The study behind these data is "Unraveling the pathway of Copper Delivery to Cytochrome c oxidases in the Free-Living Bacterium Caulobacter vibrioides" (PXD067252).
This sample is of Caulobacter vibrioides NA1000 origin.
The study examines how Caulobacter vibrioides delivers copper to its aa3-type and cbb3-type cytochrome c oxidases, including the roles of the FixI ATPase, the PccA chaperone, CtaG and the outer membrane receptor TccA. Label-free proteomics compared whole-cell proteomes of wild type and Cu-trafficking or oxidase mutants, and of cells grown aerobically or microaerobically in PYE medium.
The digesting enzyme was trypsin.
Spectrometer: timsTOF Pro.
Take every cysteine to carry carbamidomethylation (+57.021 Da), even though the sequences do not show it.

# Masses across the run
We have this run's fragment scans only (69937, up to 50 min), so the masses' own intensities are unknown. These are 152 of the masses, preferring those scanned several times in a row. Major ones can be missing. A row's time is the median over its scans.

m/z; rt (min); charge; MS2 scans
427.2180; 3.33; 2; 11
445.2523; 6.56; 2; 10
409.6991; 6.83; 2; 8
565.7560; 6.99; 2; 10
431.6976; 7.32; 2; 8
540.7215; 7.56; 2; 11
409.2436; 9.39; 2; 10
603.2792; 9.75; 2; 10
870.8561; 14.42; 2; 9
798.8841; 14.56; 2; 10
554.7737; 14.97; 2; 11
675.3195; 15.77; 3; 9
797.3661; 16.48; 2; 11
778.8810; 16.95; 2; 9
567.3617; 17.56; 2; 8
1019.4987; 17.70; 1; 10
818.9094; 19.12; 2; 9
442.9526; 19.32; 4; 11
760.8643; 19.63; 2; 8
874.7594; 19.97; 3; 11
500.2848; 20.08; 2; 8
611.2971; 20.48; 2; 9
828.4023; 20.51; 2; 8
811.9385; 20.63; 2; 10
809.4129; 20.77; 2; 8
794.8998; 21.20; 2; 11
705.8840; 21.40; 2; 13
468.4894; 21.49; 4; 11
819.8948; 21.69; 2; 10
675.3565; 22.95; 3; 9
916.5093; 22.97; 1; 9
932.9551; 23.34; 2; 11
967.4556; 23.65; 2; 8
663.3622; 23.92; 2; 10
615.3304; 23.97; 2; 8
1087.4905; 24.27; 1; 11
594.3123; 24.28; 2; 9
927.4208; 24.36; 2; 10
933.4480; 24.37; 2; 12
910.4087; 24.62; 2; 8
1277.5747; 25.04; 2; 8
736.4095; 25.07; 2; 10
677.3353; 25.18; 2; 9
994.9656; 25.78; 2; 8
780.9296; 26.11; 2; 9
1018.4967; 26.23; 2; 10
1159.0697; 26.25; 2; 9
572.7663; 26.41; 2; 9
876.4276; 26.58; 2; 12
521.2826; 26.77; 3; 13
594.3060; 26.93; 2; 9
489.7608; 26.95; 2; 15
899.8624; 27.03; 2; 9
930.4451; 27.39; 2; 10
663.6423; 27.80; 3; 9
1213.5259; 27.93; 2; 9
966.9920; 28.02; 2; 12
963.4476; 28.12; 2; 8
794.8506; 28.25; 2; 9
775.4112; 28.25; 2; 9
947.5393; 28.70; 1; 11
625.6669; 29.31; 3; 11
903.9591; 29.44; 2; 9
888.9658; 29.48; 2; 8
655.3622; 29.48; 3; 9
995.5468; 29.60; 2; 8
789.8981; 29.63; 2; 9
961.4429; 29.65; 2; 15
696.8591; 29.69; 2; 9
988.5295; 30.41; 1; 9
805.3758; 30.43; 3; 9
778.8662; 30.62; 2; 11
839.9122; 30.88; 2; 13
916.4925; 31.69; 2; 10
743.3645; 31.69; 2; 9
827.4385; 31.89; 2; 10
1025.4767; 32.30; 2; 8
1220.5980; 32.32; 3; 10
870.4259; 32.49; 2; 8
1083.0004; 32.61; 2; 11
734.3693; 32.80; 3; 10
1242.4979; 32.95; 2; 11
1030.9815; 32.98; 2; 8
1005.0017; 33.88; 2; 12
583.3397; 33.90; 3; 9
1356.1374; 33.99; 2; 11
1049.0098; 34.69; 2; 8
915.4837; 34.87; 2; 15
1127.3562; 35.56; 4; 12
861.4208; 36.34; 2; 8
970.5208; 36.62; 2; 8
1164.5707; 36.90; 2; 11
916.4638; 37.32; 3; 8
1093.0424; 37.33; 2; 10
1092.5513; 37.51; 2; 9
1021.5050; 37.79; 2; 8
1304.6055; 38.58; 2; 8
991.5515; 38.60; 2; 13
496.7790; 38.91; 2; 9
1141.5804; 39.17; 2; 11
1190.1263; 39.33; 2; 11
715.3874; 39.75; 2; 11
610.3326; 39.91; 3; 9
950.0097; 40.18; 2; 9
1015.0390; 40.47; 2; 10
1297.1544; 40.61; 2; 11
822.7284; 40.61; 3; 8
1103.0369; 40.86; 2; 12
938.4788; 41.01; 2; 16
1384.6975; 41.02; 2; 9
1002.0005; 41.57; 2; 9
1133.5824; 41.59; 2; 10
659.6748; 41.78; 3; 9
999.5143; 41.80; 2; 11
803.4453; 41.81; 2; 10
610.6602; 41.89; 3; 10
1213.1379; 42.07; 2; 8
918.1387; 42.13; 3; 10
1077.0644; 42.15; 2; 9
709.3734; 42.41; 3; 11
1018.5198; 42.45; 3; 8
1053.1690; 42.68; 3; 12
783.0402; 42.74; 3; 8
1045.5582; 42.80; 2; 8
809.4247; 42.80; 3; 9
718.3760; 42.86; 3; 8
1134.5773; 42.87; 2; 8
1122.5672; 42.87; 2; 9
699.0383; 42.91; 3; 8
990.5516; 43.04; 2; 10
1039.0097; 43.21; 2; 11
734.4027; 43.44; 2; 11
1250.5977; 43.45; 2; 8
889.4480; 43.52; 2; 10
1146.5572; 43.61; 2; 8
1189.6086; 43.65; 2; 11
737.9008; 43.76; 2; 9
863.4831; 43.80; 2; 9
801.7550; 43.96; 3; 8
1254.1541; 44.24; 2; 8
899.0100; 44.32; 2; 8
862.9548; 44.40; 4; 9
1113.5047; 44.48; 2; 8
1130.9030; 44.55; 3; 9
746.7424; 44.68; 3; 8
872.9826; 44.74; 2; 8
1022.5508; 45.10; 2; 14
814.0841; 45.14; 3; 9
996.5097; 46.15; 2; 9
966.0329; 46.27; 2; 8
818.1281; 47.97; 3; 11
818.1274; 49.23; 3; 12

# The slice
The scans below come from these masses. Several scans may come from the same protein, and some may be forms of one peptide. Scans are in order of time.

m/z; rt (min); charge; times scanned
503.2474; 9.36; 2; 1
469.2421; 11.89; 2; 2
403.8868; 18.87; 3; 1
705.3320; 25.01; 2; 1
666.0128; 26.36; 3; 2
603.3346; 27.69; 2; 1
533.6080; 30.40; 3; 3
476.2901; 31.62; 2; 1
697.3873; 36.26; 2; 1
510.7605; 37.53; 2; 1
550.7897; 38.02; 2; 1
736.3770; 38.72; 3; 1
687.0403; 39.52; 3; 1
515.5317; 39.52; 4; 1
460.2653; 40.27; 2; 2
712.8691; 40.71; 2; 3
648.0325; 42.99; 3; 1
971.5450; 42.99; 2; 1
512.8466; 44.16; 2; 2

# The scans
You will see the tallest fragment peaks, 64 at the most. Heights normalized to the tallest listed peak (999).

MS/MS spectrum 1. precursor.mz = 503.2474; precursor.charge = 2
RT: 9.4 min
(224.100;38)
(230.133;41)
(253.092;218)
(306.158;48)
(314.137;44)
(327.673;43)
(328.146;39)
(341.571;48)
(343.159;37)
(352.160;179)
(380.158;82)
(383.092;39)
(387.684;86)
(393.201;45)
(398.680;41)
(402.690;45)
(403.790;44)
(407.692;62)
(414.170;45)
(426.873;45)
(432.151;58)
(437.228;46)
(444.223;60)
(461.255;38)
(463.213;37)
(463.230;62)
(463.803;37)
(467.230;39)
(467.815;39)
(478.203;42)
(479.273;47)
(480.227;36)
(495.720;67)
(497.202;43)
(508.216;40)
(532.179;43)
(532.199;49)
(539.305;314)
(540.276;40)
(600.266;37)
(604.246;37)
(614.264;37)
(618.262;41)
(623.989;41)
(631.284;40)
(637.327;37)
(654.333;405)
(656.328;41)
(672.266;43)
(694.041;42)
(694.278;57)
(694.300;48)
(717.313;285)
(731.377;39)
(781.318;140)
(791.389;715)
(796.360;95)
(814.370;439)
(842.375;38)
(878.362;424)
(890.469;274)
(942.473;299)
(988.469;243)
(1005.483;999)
What each peak is:
  539.31 y4
  654.33 y5
  327.67 y5(2+)
  791.39 y6
  890.47 y7
  352.16 b3
  604.25 b5
  387.68 y6-NH3(2+)
  437.23 y7-NH3(2+)
  343.16 b6-H2O(2+)
  1005.48 parent
Possible peptides:
* DVHDHVQR: high
Probable co-eluting peptide: KPSGEDM[+15.9949]AR/2 at m/z 503.74, with y4 508.22, y6 694.28, y7 781.32, y8 878.36

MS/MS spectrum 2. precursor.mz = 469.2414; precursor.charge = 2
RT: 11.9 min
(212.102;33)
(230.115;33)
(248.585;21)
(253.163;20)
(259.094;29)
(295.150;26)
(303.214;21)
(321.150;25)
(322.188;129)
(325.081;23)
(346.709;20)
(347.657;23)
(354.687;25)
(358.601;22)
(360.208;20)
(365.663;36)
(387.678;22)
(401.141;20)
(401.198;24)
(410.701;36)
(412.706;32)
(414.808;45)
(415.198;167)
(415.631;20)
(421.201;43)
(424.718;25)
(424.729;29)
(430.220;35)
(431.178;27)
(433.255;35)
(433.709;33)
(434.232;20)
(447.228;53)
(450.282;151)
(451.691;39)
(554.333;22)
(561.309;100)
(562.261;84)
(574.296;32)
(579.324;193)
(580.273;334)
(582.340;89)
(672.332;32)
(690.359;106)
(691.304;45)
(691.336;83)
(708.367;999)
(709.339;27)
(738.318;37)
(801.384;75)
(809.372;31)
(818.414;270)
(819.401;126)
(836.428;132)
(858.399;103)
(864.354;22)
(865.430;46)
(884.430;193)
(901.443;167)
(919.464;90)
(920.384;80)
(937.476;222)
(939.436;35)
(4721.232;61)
What each peak is:
  303.21 y2
  450.28 y3
  579.32 y4
  708.37 y5
  354.69 y5(2+)
  836.43 y6
  230.12 b2
  433.26 y3-NH3
  561.31 y4-H2O
  690.36 y5-H2O
  691.34 y5-NH3
  818.41 y6-H2O
  819.40 y6-NH3
  212.10 b2-H2O
  387.68 b6-NH3(2+)
  937.48 parent
  259.09 EE internal
  562.26 EEFR internal
Possible peptides:
* TQEEFRK: high

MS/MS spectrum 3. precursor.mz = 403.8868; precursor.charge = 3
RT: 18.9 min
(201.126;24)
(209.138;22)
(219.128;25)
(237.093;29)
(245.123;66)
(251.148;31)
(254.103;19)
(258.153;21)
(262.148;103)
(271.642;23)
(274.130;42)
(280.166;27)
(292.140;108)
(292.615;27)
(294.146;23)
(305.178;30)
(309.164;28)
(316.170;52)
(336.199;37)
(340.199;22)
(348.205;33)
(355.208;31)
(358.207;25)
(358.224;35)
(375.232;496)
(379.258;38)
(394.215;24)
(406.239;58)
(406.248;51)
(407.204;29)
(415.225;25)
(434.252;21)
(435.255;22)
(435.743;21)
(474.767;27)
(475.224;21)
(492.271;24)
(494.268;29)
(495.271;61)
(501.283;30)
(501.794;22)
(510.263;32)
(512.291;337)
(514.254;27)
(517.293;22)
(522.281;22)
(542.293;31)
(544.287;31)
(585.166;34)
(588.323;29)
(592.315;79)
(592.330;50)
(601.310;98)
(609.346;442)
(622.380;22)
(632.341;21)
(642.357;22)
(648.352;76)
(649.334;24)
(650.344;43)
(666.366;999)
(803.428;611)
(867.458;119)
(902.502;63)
What each peak is:
  262.15 y2
  375.23 y3
  512.29 y4
  609.35 y5
  305.18 y5(2+)
  666.37 y6
  803.43 y7
  902.50 y8
  501.28 y9(2+)
  544.29 b5
  601.31 b6
  245.12 y2-NH3
  358.21 y3-NH3
  495.27 y4-NH3
  592.32 y5-NH3
  648.35 y6-H2O
  649.33 y6-NH3
  492.27 y9-H2O(2+)
  280.17 a3
  251.15 HL internal
  292.14 HGP internal
  348.21 PHL internal
Possible peptides:
* [-17.0265]-QPVVHGPHLSR: high

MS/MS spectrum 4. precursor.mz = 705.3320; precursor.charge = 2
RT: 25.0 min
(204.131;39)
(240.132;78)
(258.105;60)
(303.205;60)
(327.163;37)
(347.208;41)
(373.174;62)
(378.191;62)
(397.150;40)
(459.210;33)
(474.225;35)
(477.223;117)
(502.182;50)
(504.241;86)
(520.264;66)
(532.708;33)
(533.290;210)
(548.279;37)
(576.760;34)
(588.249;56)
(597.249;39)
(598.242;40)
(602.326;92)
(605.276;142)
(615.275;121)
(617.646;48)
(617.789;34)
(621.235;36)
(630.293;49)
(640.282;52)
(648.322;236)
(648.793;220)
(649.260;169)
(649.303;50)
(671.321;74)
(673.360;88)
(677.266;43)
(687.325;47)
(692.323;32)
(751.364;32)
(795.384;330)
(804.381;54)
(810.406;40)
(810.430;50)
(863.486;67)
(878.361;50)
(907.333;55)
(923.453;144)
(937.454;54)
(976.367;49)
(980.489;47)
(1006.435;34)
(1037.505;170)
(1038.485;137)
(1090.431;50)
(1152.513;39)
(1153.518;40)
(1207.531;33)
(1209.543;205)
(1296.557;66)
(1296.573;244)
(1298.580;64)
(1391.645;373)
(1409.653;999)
What each peak is:
  204.13 y2
  303.21 y3
  533.29 y5
  648.32 y6
  795.38 y7
  923.45 y8
  1037.51 y10
  1152.51 y11
  576.76 y11(2+)
  1209.54 y12
  605.28 y12(2+)
  1296.57 y13
  648.79 y13(2+)
  373.17 b4
  615.28 b7
  640.28 y13-NH3(2+)
  240.13 b3-H2O
  598.24 b7-NH3
  1090.43 b11-NH3
  1409.65 parent
  1153.52 y11 iso1
Possible peptides:
* LSGDGGQFDTEVGK: high

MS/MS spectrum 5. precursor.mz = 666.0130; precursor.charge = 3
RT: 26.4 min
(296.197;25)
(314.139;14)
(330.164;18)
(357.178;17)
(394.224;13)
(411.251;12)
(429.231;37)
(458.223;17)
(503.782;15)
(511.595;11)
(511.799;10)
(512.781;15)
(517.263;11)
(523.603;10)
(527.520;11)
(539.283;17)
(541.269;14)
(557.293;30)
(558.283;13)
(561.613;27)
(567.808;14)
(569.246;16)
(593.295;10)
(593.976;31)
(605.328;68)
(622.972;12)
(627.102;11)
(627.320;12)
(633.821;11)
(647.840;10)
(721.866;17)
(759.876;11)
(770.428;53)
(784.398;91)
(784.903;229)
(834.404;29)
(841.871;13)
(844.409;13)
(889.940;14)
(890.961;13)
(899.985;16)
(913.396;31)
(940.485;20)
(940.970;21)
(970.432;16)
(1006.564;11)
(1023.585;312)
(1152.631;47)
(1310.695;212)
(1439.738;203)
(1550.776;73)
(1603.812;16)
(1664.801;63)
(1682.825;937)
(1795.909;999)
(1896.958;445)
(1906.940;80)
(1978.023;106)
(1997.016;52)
What each peak is:
  411.25 y3
  770.43 y6
  1023.59 y8
  1152.63 y9
  605.33 y10(2+)
  1310.70 y11
  1439.74 y12
  784.40 y13(2+)
  1682.83 y14
  561.61 y14(3+)
  1795.91 y15
  1896.96 y16
  429.23 b4
  557.29 b5
  844.41 b8
  394.22 y3-NH3
  1006.56 y8-NH3
  503.78 y8-NH3(2+)
  567.81 y9-H2O(2+)
  1550.78 y13-NH3
  1664.80 y14-H2O
  889.94 y15-NH3(2+)
  296.20 b3-H2O
  539.28 b5-H2O
  330.16 TID internal
  357.18 IDQ internal
  458.22 TIDQ internal
Possible peptides:
* VTIDQETGEPRPYVHVR: high

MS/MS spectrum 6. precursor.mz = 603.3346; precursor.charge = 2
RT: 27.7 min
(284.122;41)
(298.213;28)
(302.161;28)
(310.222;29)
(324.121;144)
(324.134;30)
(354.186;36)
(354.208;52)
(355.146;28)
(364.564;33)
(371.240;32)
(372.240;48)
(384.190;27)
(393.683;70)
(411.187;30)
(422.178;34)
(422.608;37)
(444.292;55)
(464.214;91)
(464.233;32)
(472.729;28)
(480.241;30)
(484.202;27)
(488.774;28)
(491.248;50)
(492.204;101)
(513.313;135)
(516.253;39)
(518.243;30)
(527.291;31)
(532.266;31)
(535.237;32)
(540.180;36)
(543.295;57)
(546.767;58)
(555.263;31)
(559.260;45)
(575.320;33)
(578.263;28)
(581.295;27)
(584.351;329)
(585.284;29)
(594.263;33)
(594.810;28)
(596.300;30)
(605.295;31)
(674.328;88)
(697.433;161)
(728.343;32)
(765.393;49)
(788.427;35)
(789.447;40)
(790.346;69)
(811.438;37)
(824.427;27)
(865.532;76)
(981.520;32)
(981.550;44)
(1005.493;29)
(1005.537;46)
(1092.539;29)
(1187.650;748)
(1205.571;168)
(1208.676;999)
What each peak is:
  371.24 y3
  513.31 y5
  584.35 y6
  697.43 y7
  865.53 y9
  324.12 b3-NH3
  492.20 b5-NH3
  605.30 b6-NH3
  284.12 DPA internal
Possible peptides:
* QPDPALAAAPVR: fairly high

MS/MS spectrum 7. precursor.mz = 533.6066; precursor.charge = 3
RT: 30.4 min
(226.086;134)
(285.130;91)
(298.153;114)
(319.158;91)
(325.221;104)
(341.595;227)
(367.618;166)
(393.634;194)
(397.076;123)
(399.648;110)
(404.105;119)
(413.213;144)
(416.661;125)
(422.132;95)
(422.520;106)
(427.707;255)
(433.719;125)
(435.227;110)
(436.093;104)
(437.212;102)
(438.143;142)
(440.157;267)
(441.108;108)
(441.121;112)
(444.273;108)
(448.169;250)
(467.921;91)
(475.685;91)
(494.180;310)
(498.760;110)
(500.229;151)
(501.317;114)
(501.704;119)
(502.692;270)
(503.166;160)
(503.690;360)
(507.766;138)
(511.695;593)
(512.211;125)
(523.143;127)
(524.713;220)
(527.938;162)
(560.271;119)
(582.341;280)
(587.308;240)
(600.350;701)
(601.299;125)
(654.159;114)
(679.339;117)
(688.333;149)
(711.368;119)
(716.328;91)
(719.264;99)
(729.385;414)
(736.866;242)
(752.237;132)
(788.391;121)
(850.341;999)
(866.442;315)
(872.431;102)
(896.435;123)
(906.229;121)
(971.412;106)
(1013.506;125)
What each peak is:
  600.35 y6
  729.39 y7
  866.44 y8
  433.72 y8(2+)
  1013.51 y9
  500.23 b8(2+)
  582.34 y6-H2O
  711.37 y7-H2O
  716.33 b6-NH3
  527.94 parent-NH3(3+)
Possible peptides:
* KDGVWFHEGTPIGR: fairly high

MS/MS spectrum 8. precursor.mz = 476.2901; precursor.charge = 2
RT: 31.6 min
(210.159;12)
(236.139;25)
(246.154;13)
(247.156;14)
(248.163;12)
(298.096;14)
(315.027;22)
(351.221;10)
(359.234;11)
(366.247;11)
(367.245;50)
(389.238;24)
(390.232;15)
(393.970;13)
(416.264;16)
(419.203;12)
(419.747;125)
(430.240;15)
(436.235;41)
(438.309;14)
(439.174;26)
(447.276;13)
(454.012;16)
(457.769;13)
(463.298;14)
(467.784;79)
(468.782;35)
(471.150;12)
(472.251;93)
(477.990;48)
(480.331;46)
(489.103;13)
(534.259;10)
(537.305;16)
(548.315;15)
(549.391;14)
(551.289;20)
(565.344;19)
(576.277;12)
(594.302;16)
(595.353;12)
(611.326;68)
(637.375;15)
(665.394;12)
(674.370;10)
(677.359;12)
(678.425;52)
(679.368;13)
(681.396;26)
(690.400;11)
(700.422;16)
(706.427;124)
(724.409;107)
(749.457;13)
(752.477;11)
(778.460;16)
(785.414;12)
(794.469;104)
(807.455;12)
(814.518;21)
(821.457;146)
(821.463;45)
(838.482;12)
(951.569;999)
What each peak is:
  246.15 y2
  472.25 y4
  838.48 y7
  419.75 y7(2+)
  480.33 b4
  706.43 b6
  389.24 b7(2+)
  611.33 y5-NH3
  724.41 y6-NH3
  821.46 y7-NH3
  463.30 b4-NH3
  678.43 a6
  467.78 parent-NH3(2+)
  951.57 parent
  367.25 PIR internal
Possible peptides:
* IPIRPEAR: fairly high

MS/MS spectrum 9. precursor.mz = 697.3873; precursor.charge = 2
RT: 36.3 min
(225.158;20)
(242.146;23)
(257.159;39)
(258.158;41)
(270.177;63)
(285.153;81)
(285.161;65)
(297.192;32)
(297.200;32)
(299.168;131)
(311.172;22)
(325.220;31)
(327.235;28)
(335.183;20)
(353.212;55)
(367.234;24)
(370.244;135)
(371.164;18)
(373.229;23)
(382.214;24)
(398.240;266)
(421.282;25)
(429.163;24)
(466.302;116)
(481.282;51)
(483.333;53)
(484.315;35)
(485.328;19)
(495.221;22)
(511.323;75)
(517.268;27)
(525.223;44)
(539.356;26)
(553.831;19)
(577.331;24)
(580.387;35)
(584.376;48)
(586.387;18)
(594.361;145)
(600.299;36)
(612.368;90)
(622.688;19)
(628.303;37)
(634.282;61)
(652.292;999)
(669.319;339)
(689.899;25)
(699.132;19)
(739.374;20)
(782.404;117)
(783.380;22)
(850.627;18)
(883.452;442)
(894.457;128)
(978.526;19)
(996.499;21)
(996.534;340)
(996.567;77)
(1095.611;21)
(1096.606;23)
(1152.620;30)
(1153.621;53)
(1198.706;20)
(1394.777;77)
What each peak is:
  782.40 y7
  883.45 y8
  996.53 y9
  398.24 b4
  511.32 b5
  612.37 b6
  978.53 y9-H2O
  594.36 b6-H2O
  370.24 a4
  483.33 a5
  584.38 a6
Possible peptides:
* NLLGITHGAGERR: fairly high

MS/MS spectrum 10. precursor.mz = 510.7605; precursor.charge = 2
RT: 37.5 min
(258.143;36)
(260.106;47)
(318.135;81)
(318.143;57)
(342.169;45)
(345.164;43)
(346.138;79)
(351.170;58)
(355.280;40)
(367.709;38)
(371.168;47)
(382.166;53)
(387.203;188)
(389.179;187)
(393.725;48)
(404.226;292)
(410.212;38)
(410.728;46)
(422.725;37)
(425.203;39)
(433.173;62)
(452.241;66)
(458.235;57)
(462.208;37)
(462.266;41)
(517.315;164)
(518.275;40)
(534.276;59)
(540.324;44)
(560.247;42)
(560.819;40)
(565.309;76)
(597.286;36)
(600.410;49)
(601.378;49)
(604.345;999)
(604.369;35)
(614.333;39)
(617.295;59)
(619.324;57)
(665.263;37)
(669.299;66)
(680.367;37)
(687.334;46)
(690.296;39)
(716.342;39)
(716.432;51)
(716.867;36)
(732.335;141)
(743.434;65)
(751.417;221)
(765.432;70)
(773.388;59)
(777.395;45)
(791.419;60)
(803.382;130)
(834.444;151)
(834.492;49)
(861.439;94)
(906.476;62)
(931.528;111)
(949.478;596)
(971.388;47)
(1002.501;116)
What each peak is:
  404.23 y3
  517.32 y4
  604.35 y5
  751.42 y6
  834.44 y7
  949.48 y8
  617.30 b6
  803.38 b7
  387.20 y3-NH3
  318.14 T[-18.0106]FS internal
  346.14 DT[-18.0106]F internal
  433.17 DT[-18.0106]FS internal
  534.28 FSLW internal
Possible peptides:
* ADT[-18.0106]FSLWAK: fairly high

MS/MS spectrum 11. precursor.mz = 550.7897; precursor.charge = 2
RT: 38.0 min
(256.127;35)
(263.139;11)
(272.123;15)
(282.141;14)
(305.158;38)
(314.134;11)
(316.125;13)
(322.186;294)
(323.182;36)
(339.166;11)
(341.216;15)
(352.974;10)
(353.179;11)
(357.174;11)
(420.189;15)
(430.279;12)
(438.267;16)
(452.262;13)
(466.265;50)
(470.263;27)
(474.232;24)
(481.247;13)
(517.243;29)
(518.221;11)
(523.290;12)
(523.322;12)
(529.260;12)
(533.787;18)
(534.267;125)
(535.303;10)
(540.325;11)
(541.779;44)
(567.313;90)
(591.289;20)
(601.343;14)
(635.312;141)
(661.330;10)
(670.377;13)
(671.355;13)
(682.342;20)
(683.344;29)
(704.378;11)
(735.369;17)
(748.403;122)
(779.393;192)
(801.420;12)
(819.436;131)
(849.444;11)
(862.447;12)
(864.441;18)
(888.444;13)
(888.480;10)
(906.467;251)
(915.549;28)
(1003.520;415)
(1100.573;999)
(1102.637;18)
What each peak is:
  322.19 y2
  534.27 y4
  635.31 y5
  748.40 y6
  819.44 y7
  906.47 y8
  1003.52 y9
  282.14 b3
  353.18 b4
  466.27 b5
  567.31 b6
  779.39 b8
  305.16 y2-NH3
  420.19 y3-NH3
  517.24 y4-NH3
  801.42 y7-H2O
  1100.57 parent
  256.13 PSA internal
  314.13 TPD internal
  470.26 PSALT internal
Possible peptides:
* PPSALTPDFR: high

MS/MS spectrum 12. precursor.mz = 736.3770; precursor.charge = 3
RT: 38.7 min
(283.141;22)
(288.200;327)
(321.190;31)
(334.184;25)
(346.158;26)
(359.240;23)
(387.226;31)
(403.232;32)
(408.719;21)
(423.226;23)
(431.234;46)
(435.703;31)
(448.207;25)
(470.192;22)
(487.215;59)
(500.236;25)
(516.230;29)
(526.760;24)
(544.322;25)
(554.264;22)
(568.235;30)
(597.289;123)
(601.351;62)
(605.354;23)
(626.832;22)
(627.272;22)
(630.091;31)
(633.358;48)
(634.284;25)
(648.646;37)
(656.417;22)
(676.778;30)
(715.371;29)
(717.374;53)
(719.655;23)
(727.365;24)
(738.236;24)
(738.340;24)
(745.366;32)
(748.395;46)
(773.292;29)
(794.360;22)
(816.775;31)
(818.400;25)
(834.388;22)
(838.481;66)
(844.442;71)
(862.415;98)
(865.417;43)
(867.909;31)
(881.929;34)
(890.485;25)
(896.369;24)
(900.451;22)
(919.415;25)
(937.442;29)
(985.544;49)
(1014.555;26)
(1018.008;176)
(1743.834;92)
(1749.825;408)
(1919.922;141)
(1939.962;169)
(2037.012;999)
What each peak is:
  288.20 y2
  403.23 y3
  862.42 y7
  500.24 y8(2+)
  597.29 y10(2+)
  1743.83 y14
  1939.96 y16
  2037.01 y17
  717.37 y18(3+)
  601.35 b6
  1014.56 b9
  1919.92 b17
  738.34 y12-H2O(2+)
  544.32 PPVHL internal
Possible peptides:
* GLPPVHLWNPPHCGEIDIR: high

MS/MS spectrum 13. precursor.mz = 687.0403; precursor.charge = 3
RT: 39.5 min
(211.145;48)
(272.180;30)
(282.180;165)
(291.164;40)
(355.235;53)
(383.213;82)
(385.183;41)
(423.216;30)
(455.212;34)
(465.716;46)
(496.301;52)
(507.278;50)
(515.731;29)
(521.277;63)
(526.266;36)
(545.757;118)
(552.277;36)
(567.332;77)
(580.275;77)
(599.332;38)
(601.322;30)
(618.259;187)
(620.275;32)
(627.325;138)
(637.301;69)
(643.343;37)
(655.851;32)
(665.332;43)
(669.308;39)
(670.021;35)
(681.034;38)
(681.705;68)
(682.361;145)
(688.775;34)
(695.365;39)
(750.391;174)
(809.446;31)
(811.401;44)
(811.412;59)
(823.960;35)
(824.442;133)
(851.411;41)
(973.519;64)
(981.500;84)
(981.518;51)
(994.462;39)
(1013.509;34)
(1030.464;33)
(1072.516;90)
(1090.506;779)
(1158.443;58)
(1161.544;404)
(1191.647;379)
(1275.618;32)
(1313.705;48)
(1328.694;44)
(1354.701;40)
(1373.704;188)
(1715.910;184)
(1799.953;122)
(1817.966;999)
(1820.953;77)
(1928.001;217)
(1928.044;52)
What each peak is:
  383.21 y3
  496.30 y4
  567.33 y5
  682.36 y6
  811.40 y7
  981.52 y9
  1191.65 y11
  1328.69 y12
  1817.97 y17
  973.52 y18(2+)
  665.33 y6-NH3
  655.85 y12-H2O(2+)
  1799.95 y17-H2O
  1928.00 y18-H2O
  681.03 parent-H2O(3+)
  282.18 PLA internal
Possible peptides:
* LQTAFGLHPLAVEDALHAR: high

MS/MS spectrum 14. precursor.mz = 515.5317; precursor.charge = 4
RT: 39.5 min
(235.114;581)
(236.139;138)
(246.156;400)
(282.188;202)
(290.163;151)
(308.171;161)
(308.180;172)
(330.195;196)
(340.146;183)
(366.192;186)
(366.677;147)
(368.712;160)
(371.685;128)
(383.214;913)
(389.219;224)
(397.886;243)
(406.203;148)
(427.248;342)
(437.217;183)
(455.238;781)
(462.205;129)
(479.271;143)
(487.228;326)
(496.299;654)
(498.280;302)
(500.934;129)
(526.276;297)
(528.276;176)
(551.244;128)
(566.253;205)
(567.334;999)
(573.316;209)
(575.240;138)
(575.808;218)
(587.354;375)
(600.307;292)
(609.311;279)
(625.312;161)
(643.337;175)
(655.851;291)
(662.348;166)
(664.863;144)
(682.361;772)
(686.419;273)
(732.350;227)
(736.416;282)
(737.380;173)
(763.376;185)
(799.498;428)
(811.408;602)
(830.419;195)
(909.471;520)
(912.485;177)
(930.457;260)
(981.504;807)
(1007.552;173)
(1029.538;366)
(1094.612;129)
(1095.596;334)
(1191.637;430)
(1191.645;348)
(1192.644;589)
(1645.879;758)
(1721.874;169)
Same neutral mass as scan 13, in a different charge state and at about the same time. The peaks in common include scan 13's y3, y4, y5, y6, y7, y9 and y11.
What each peak is:
  246.16 y2
  383.21 y3
  496.30 y4
  567.33 y5
  682.36 y6
  811.41 y7
  406.20 y7(2+)
  981.50 y9
  1191.65 y11
  397.89 y11(3+)
  664.86 y12(2+)
  1645.88 y15
  909.47 y17(2+)
  366.19 y3-NH3
  479.27 y4-NH3
  655.85 y12-H2O(2+)
  600.31 b6-H2O
  308.17 GLH internal
  389.22 AFGL internal
  437.22 DALH internal
  455.24 FGLH internal
Possible peptides:
* LQTAFGLHPLAVEDALHAR: high

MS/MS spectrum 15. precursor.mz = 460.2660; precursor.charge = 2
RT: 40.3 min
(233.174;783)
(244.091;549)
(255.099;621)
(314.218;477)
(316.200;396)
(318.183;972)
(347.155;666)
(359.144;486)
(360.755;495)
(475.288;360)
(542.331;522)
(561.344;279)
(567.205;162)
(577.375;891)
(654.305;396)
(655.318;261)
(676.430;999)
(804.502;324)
What each peak is:
  676.43 y6
  804.50 y7
  244.09 b2
Possible peptides:
* DQLFVVAK: very low

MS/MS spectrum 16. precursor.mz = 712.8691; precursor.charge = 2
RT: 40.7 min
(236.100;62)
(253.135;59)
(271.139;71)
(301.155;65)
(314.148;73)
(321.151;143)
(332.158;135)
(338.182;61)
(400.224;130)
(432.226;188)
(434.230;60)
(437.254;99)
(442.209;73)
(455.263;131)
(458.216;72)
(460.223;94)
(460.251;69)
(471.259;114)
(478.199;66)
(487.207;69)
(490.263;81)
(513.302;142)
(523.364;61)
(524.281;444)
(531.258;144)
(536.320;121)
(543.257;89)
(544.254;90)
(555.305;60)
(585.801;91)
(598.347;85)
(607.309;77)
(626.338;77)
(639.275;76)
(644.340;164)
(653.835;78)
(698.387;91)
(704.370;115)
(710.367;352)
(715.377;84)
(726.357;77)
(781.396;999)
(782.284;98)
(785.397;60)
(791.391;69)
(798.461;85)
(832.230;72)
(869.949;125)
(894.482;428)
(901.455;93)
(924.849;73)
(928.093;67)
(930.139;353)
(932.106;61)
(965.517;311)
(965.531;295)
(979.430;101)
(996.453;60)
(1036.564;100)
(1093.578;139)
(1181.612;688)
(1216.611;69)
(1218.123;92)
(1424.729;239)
What each peak is:
  338.18 y2
  437.25 y3
  524.28 y4
  710.37 y5
  781.40 y6
  894.48 y7
  965.52 y8
  1036.56 y9
  1093.58 y10
  332.16 b3
  460.22 b5
  531.26 b6
  644.34 b7
  715.38 b8
  901.46 b9
  321.15 y2-NH3
  314.15 b3-H2O
  442.21 b5-H2O
  626.34 b7-H2O
  432.23 a5
  1424.73 parent
Possible peptides:
* MLSGAALAWSVYR: high

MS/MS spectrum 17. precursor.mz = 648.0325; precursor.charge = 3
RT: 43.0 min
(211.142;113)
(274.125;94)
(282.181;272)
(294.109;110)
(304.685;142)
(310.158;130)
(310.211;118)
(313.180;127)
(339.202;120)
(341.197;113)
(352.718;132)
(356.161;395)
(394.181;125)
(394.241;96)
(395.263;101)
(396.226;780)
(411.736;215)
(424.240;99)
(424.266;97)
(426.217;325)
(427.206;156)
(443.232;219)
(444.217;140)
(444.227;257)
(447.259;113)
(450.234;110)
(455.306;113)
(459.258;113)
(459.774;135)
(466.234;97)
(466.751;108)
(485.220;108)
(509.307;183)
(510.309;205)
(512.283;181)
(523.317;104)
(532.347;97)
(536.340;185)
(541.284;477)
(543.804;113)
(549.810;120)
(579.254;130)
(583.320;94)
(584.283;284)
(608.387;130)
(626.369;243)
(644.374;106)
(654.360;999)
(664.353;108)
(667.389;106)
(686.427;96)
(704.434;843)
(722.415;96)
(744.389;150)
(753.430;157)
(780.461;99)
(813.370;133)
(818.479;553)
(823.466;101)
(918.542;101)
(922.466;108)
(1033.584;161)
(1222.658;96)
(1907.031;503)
What each peak is:
  536.34 y4
  704.43 y6
  352.72 y6(2+)
  818.48 y7
  444.23 b4
  541.28 b5
  654.36 b6
  753.43 b7
  356.16 b3-NH3
  426.22 b4-H2O
  427.21 b4-NH3
  626.37 a6
  282.18 API internal
  310.21 PIV internal
  395.26 PALL internal
  396.23 NPAL internal
Possible peptides:
* QIMAPIVSANVNPALLYK: fairly high

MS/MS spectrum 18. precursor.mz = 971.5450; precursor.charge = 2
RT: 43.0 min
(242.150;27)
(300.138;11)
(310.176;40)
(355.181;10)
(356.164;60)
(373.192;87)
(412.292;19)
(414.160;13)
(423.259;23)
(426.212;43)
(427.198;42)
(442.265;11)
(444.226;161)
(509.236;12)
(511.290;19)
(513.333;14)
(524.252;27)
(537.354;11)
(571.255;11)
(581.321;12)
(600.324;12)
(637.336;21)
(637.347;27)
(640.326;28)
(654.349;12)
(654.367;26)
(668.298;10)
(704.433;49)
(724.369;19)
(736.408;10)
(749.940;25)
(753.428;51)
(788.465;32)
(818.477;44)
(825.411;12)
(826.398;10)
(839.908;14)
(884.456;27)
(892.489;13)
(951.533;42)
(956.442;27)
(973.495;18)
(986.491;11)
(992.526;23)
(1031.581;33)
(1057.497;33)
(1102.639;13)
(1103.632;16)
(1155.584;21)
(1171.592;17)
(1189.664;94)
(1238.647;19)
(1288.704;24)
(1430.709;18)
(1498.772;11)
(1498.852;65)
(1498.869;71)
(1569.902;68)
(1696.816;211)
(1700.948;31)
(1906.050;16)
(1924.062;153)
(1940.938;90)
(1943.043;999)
The same neutral mass as scan 17, at another charge and at about the same time. The peaks in common include that scan's b4, b6, b7, y6 and y7.
What each peak is:
  310.18 y2
  423.26 y3
  704.43 y6
  818.48 y7
  1031.58 y9
  1102.64 y10
  1189.66 y11
  1288.70 y12
  1498.87 y14
  749.94 y14(2+)
  1569.90 y15
  1700.95 y16
  242.15 b2
  373.19 b3
  444.23 b4
  654.37 b6
  753.43 b7
  1238.65 b12
  355.18 b3-H2O
  356.16 b3-NH3
  426.21 b4-H2O
  427.20 b4-NH3
  524.25 b5-NH3
  637.34 b6-NH3
  736.41 b7-NH3
  300.14 MAP internal
Possible peptides:
* QIMAPIVSANVNPALLYK: high
Probable co-eluting peptide: KAVLTGAFYPILCGSAFK/2 at m/z 972.03, with b4 412.29, b8 788.47, b9 951.53, y9 992.53, y10 1155.58, y13 1430.71

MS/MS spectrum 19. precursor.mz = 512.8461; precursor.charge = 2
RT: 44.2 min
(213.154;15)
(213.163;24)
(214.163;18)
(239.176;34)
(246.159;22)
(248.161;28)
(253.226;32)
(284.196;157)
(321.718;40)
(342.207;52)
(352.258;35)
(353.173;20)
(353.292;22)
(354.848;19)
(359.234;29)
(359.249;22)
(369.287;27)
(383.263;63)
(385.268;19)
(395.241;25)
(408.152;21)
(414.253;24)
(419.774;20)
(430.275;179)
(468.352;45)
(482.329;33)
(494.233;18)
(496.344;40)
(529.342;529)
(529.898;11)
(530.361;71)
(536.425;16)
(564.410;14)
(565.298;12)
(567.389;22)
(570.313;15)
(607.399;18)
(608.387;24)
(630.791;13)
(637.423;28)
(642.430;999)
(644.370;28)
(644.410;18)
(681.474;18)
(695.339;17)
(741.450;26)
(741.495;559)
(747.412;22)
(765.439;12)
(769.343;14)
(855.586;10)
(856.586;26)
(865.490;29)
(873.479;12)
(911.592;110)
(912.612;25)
What each peak is:
  246.16 y2
  359.23 y3
  430.28 y4
  529.34 y5
  642.43 y6
  321.72 y6(2+)
  741.50 y7
  911.59 y9
  284.20 b3
  383.26 b4
  496.34 b5
  342.21 y3-NH3
  468.35 a5
Possible peptides:
* LGLVLVALAR: high

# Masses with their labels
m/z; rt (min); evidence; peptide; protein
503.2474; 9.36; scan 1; DVHDHVQR; Magnesium and cobalt transport protein CorA (A0A0H3CBZ0)
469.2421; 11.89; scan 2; TQEEFRK; Pyridine nucleotide-disulfide oxidoreductase domain-containing protein 2 (A0A0H3CEC1)
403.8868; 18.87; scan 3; [-17.0265]-QPVVHGPHLSR; DUF599 domain-containing protein (A0A0H3C5G8)
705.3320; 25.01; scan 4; LSGDGGQFDTEVGK; Uncharacterized protein (A0A0H3CC34)
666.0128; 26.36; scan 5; VTIDQETGEPRPYVHVR; DUF1285 domain-containing protein (A0A0H3C596)
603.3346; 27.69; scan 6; QPDPALAAAPVR; CpxP-related protein (A0A0H3CD80)
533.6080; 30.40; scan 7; KDGVWFHEGTPIGR; DUF1285 domain-containing protein (A0A0H3C596)
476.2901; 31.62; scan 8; IPIRPEAR; trmL
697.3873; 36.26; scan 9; NLLGITHGAGERR; Uncharacterized protein (A0A0H3CC34)
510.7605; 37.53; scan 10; ADT[-18.0106]FSLWAK; Abortive infection protein (A0A0H3C4F9)
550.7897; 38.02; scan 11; PPSALTPDFR; Pyridine nucleotide-disulfide oxidoreductase domain-containing protein 2 (A0A0H3CEC1)
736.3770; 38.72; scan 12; GLPPVHLWNPPHCGEIDIR; DUF1285 domain-containing protein (A0A0H3C596)
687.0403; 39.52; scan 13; LQTAFGLHPLAVEDALHAR; Magnesium and cobalt transport protein CorA (A0A0H3CBZ0)
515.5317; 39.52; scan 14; LQTAFGLHPLAVEDALHAR; Magnesium and cobalt transport protein CorA (A0A0H3CBZ0)
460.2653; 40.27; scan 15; DQLFVVAK (only a guess); Magnesium and cobalt transport protein CorA (A0A0H3CBZ0), if the peptide is right
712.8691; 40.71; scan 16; MLSGAALAWSVYR; Abortive infection protein (A0A0H3C4F9)
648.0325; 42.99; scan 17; QIMAPIVSANVNPALLYK; Pyridine nucleotide-disulfide oxidoreductase domain-containing protein 2 (A0A0H3CEC1)
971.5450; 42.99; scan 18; QIMAPIVSANVNPALLYK; Pyridine nucleotide-disulfide oxidoreductase domain-containing protein 2 (A0A0H3CEC1)
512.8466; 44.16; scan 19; LGLVLVALAR; DUF599 domain-containing protein (A0A0H3C5G8)

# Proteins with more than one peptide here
- Scans 1, 13 and 14: 2 peptides of Magnesium and cobalt transport protein CorA (CCNA_03285, A0A0H3CBZ0). These scans cover residues 49-67 and 224-231 of its 322 residues. Scan 15 may belong here too.
- Scans 2, 11, 17 and 18: 3 peptides of Pyridine nucleotide-disulfide oxidoreductase domain-containing protein 2 (CCNA_03221, A0A0H3CEC1). These scans cover residues 109-115, 289-306 and 310-319 of its 543 residues.
- Scans 3 and 19: 2 peptides of DUF599 domain-containing protein (CCNA_01070, A0A0H3C5G8). These scans cover residues 114-123 and 229-239 of its 249 residues.
- Scans 4 and 9: 2 peptides of Uncharacterized protein (CCNA_02436, A0A0H3CC34). These scans cover residues 55-67 and 91-104 of its 149 residues.
- Scans 5, 7 and 12: 3 peptides of DUF1285 domain-containing protein (CCNA_00411, A0A0H3C596). These scans cover residues 24-42, 45-58 and 126-142 of its 187 residues.
- Scans 10 and 16: 2 peptides of Abortive infection protein (CCNA_00718, A0A0H3C4F9). These scans cover residues 211-223 and 286-294 of its 298 residues.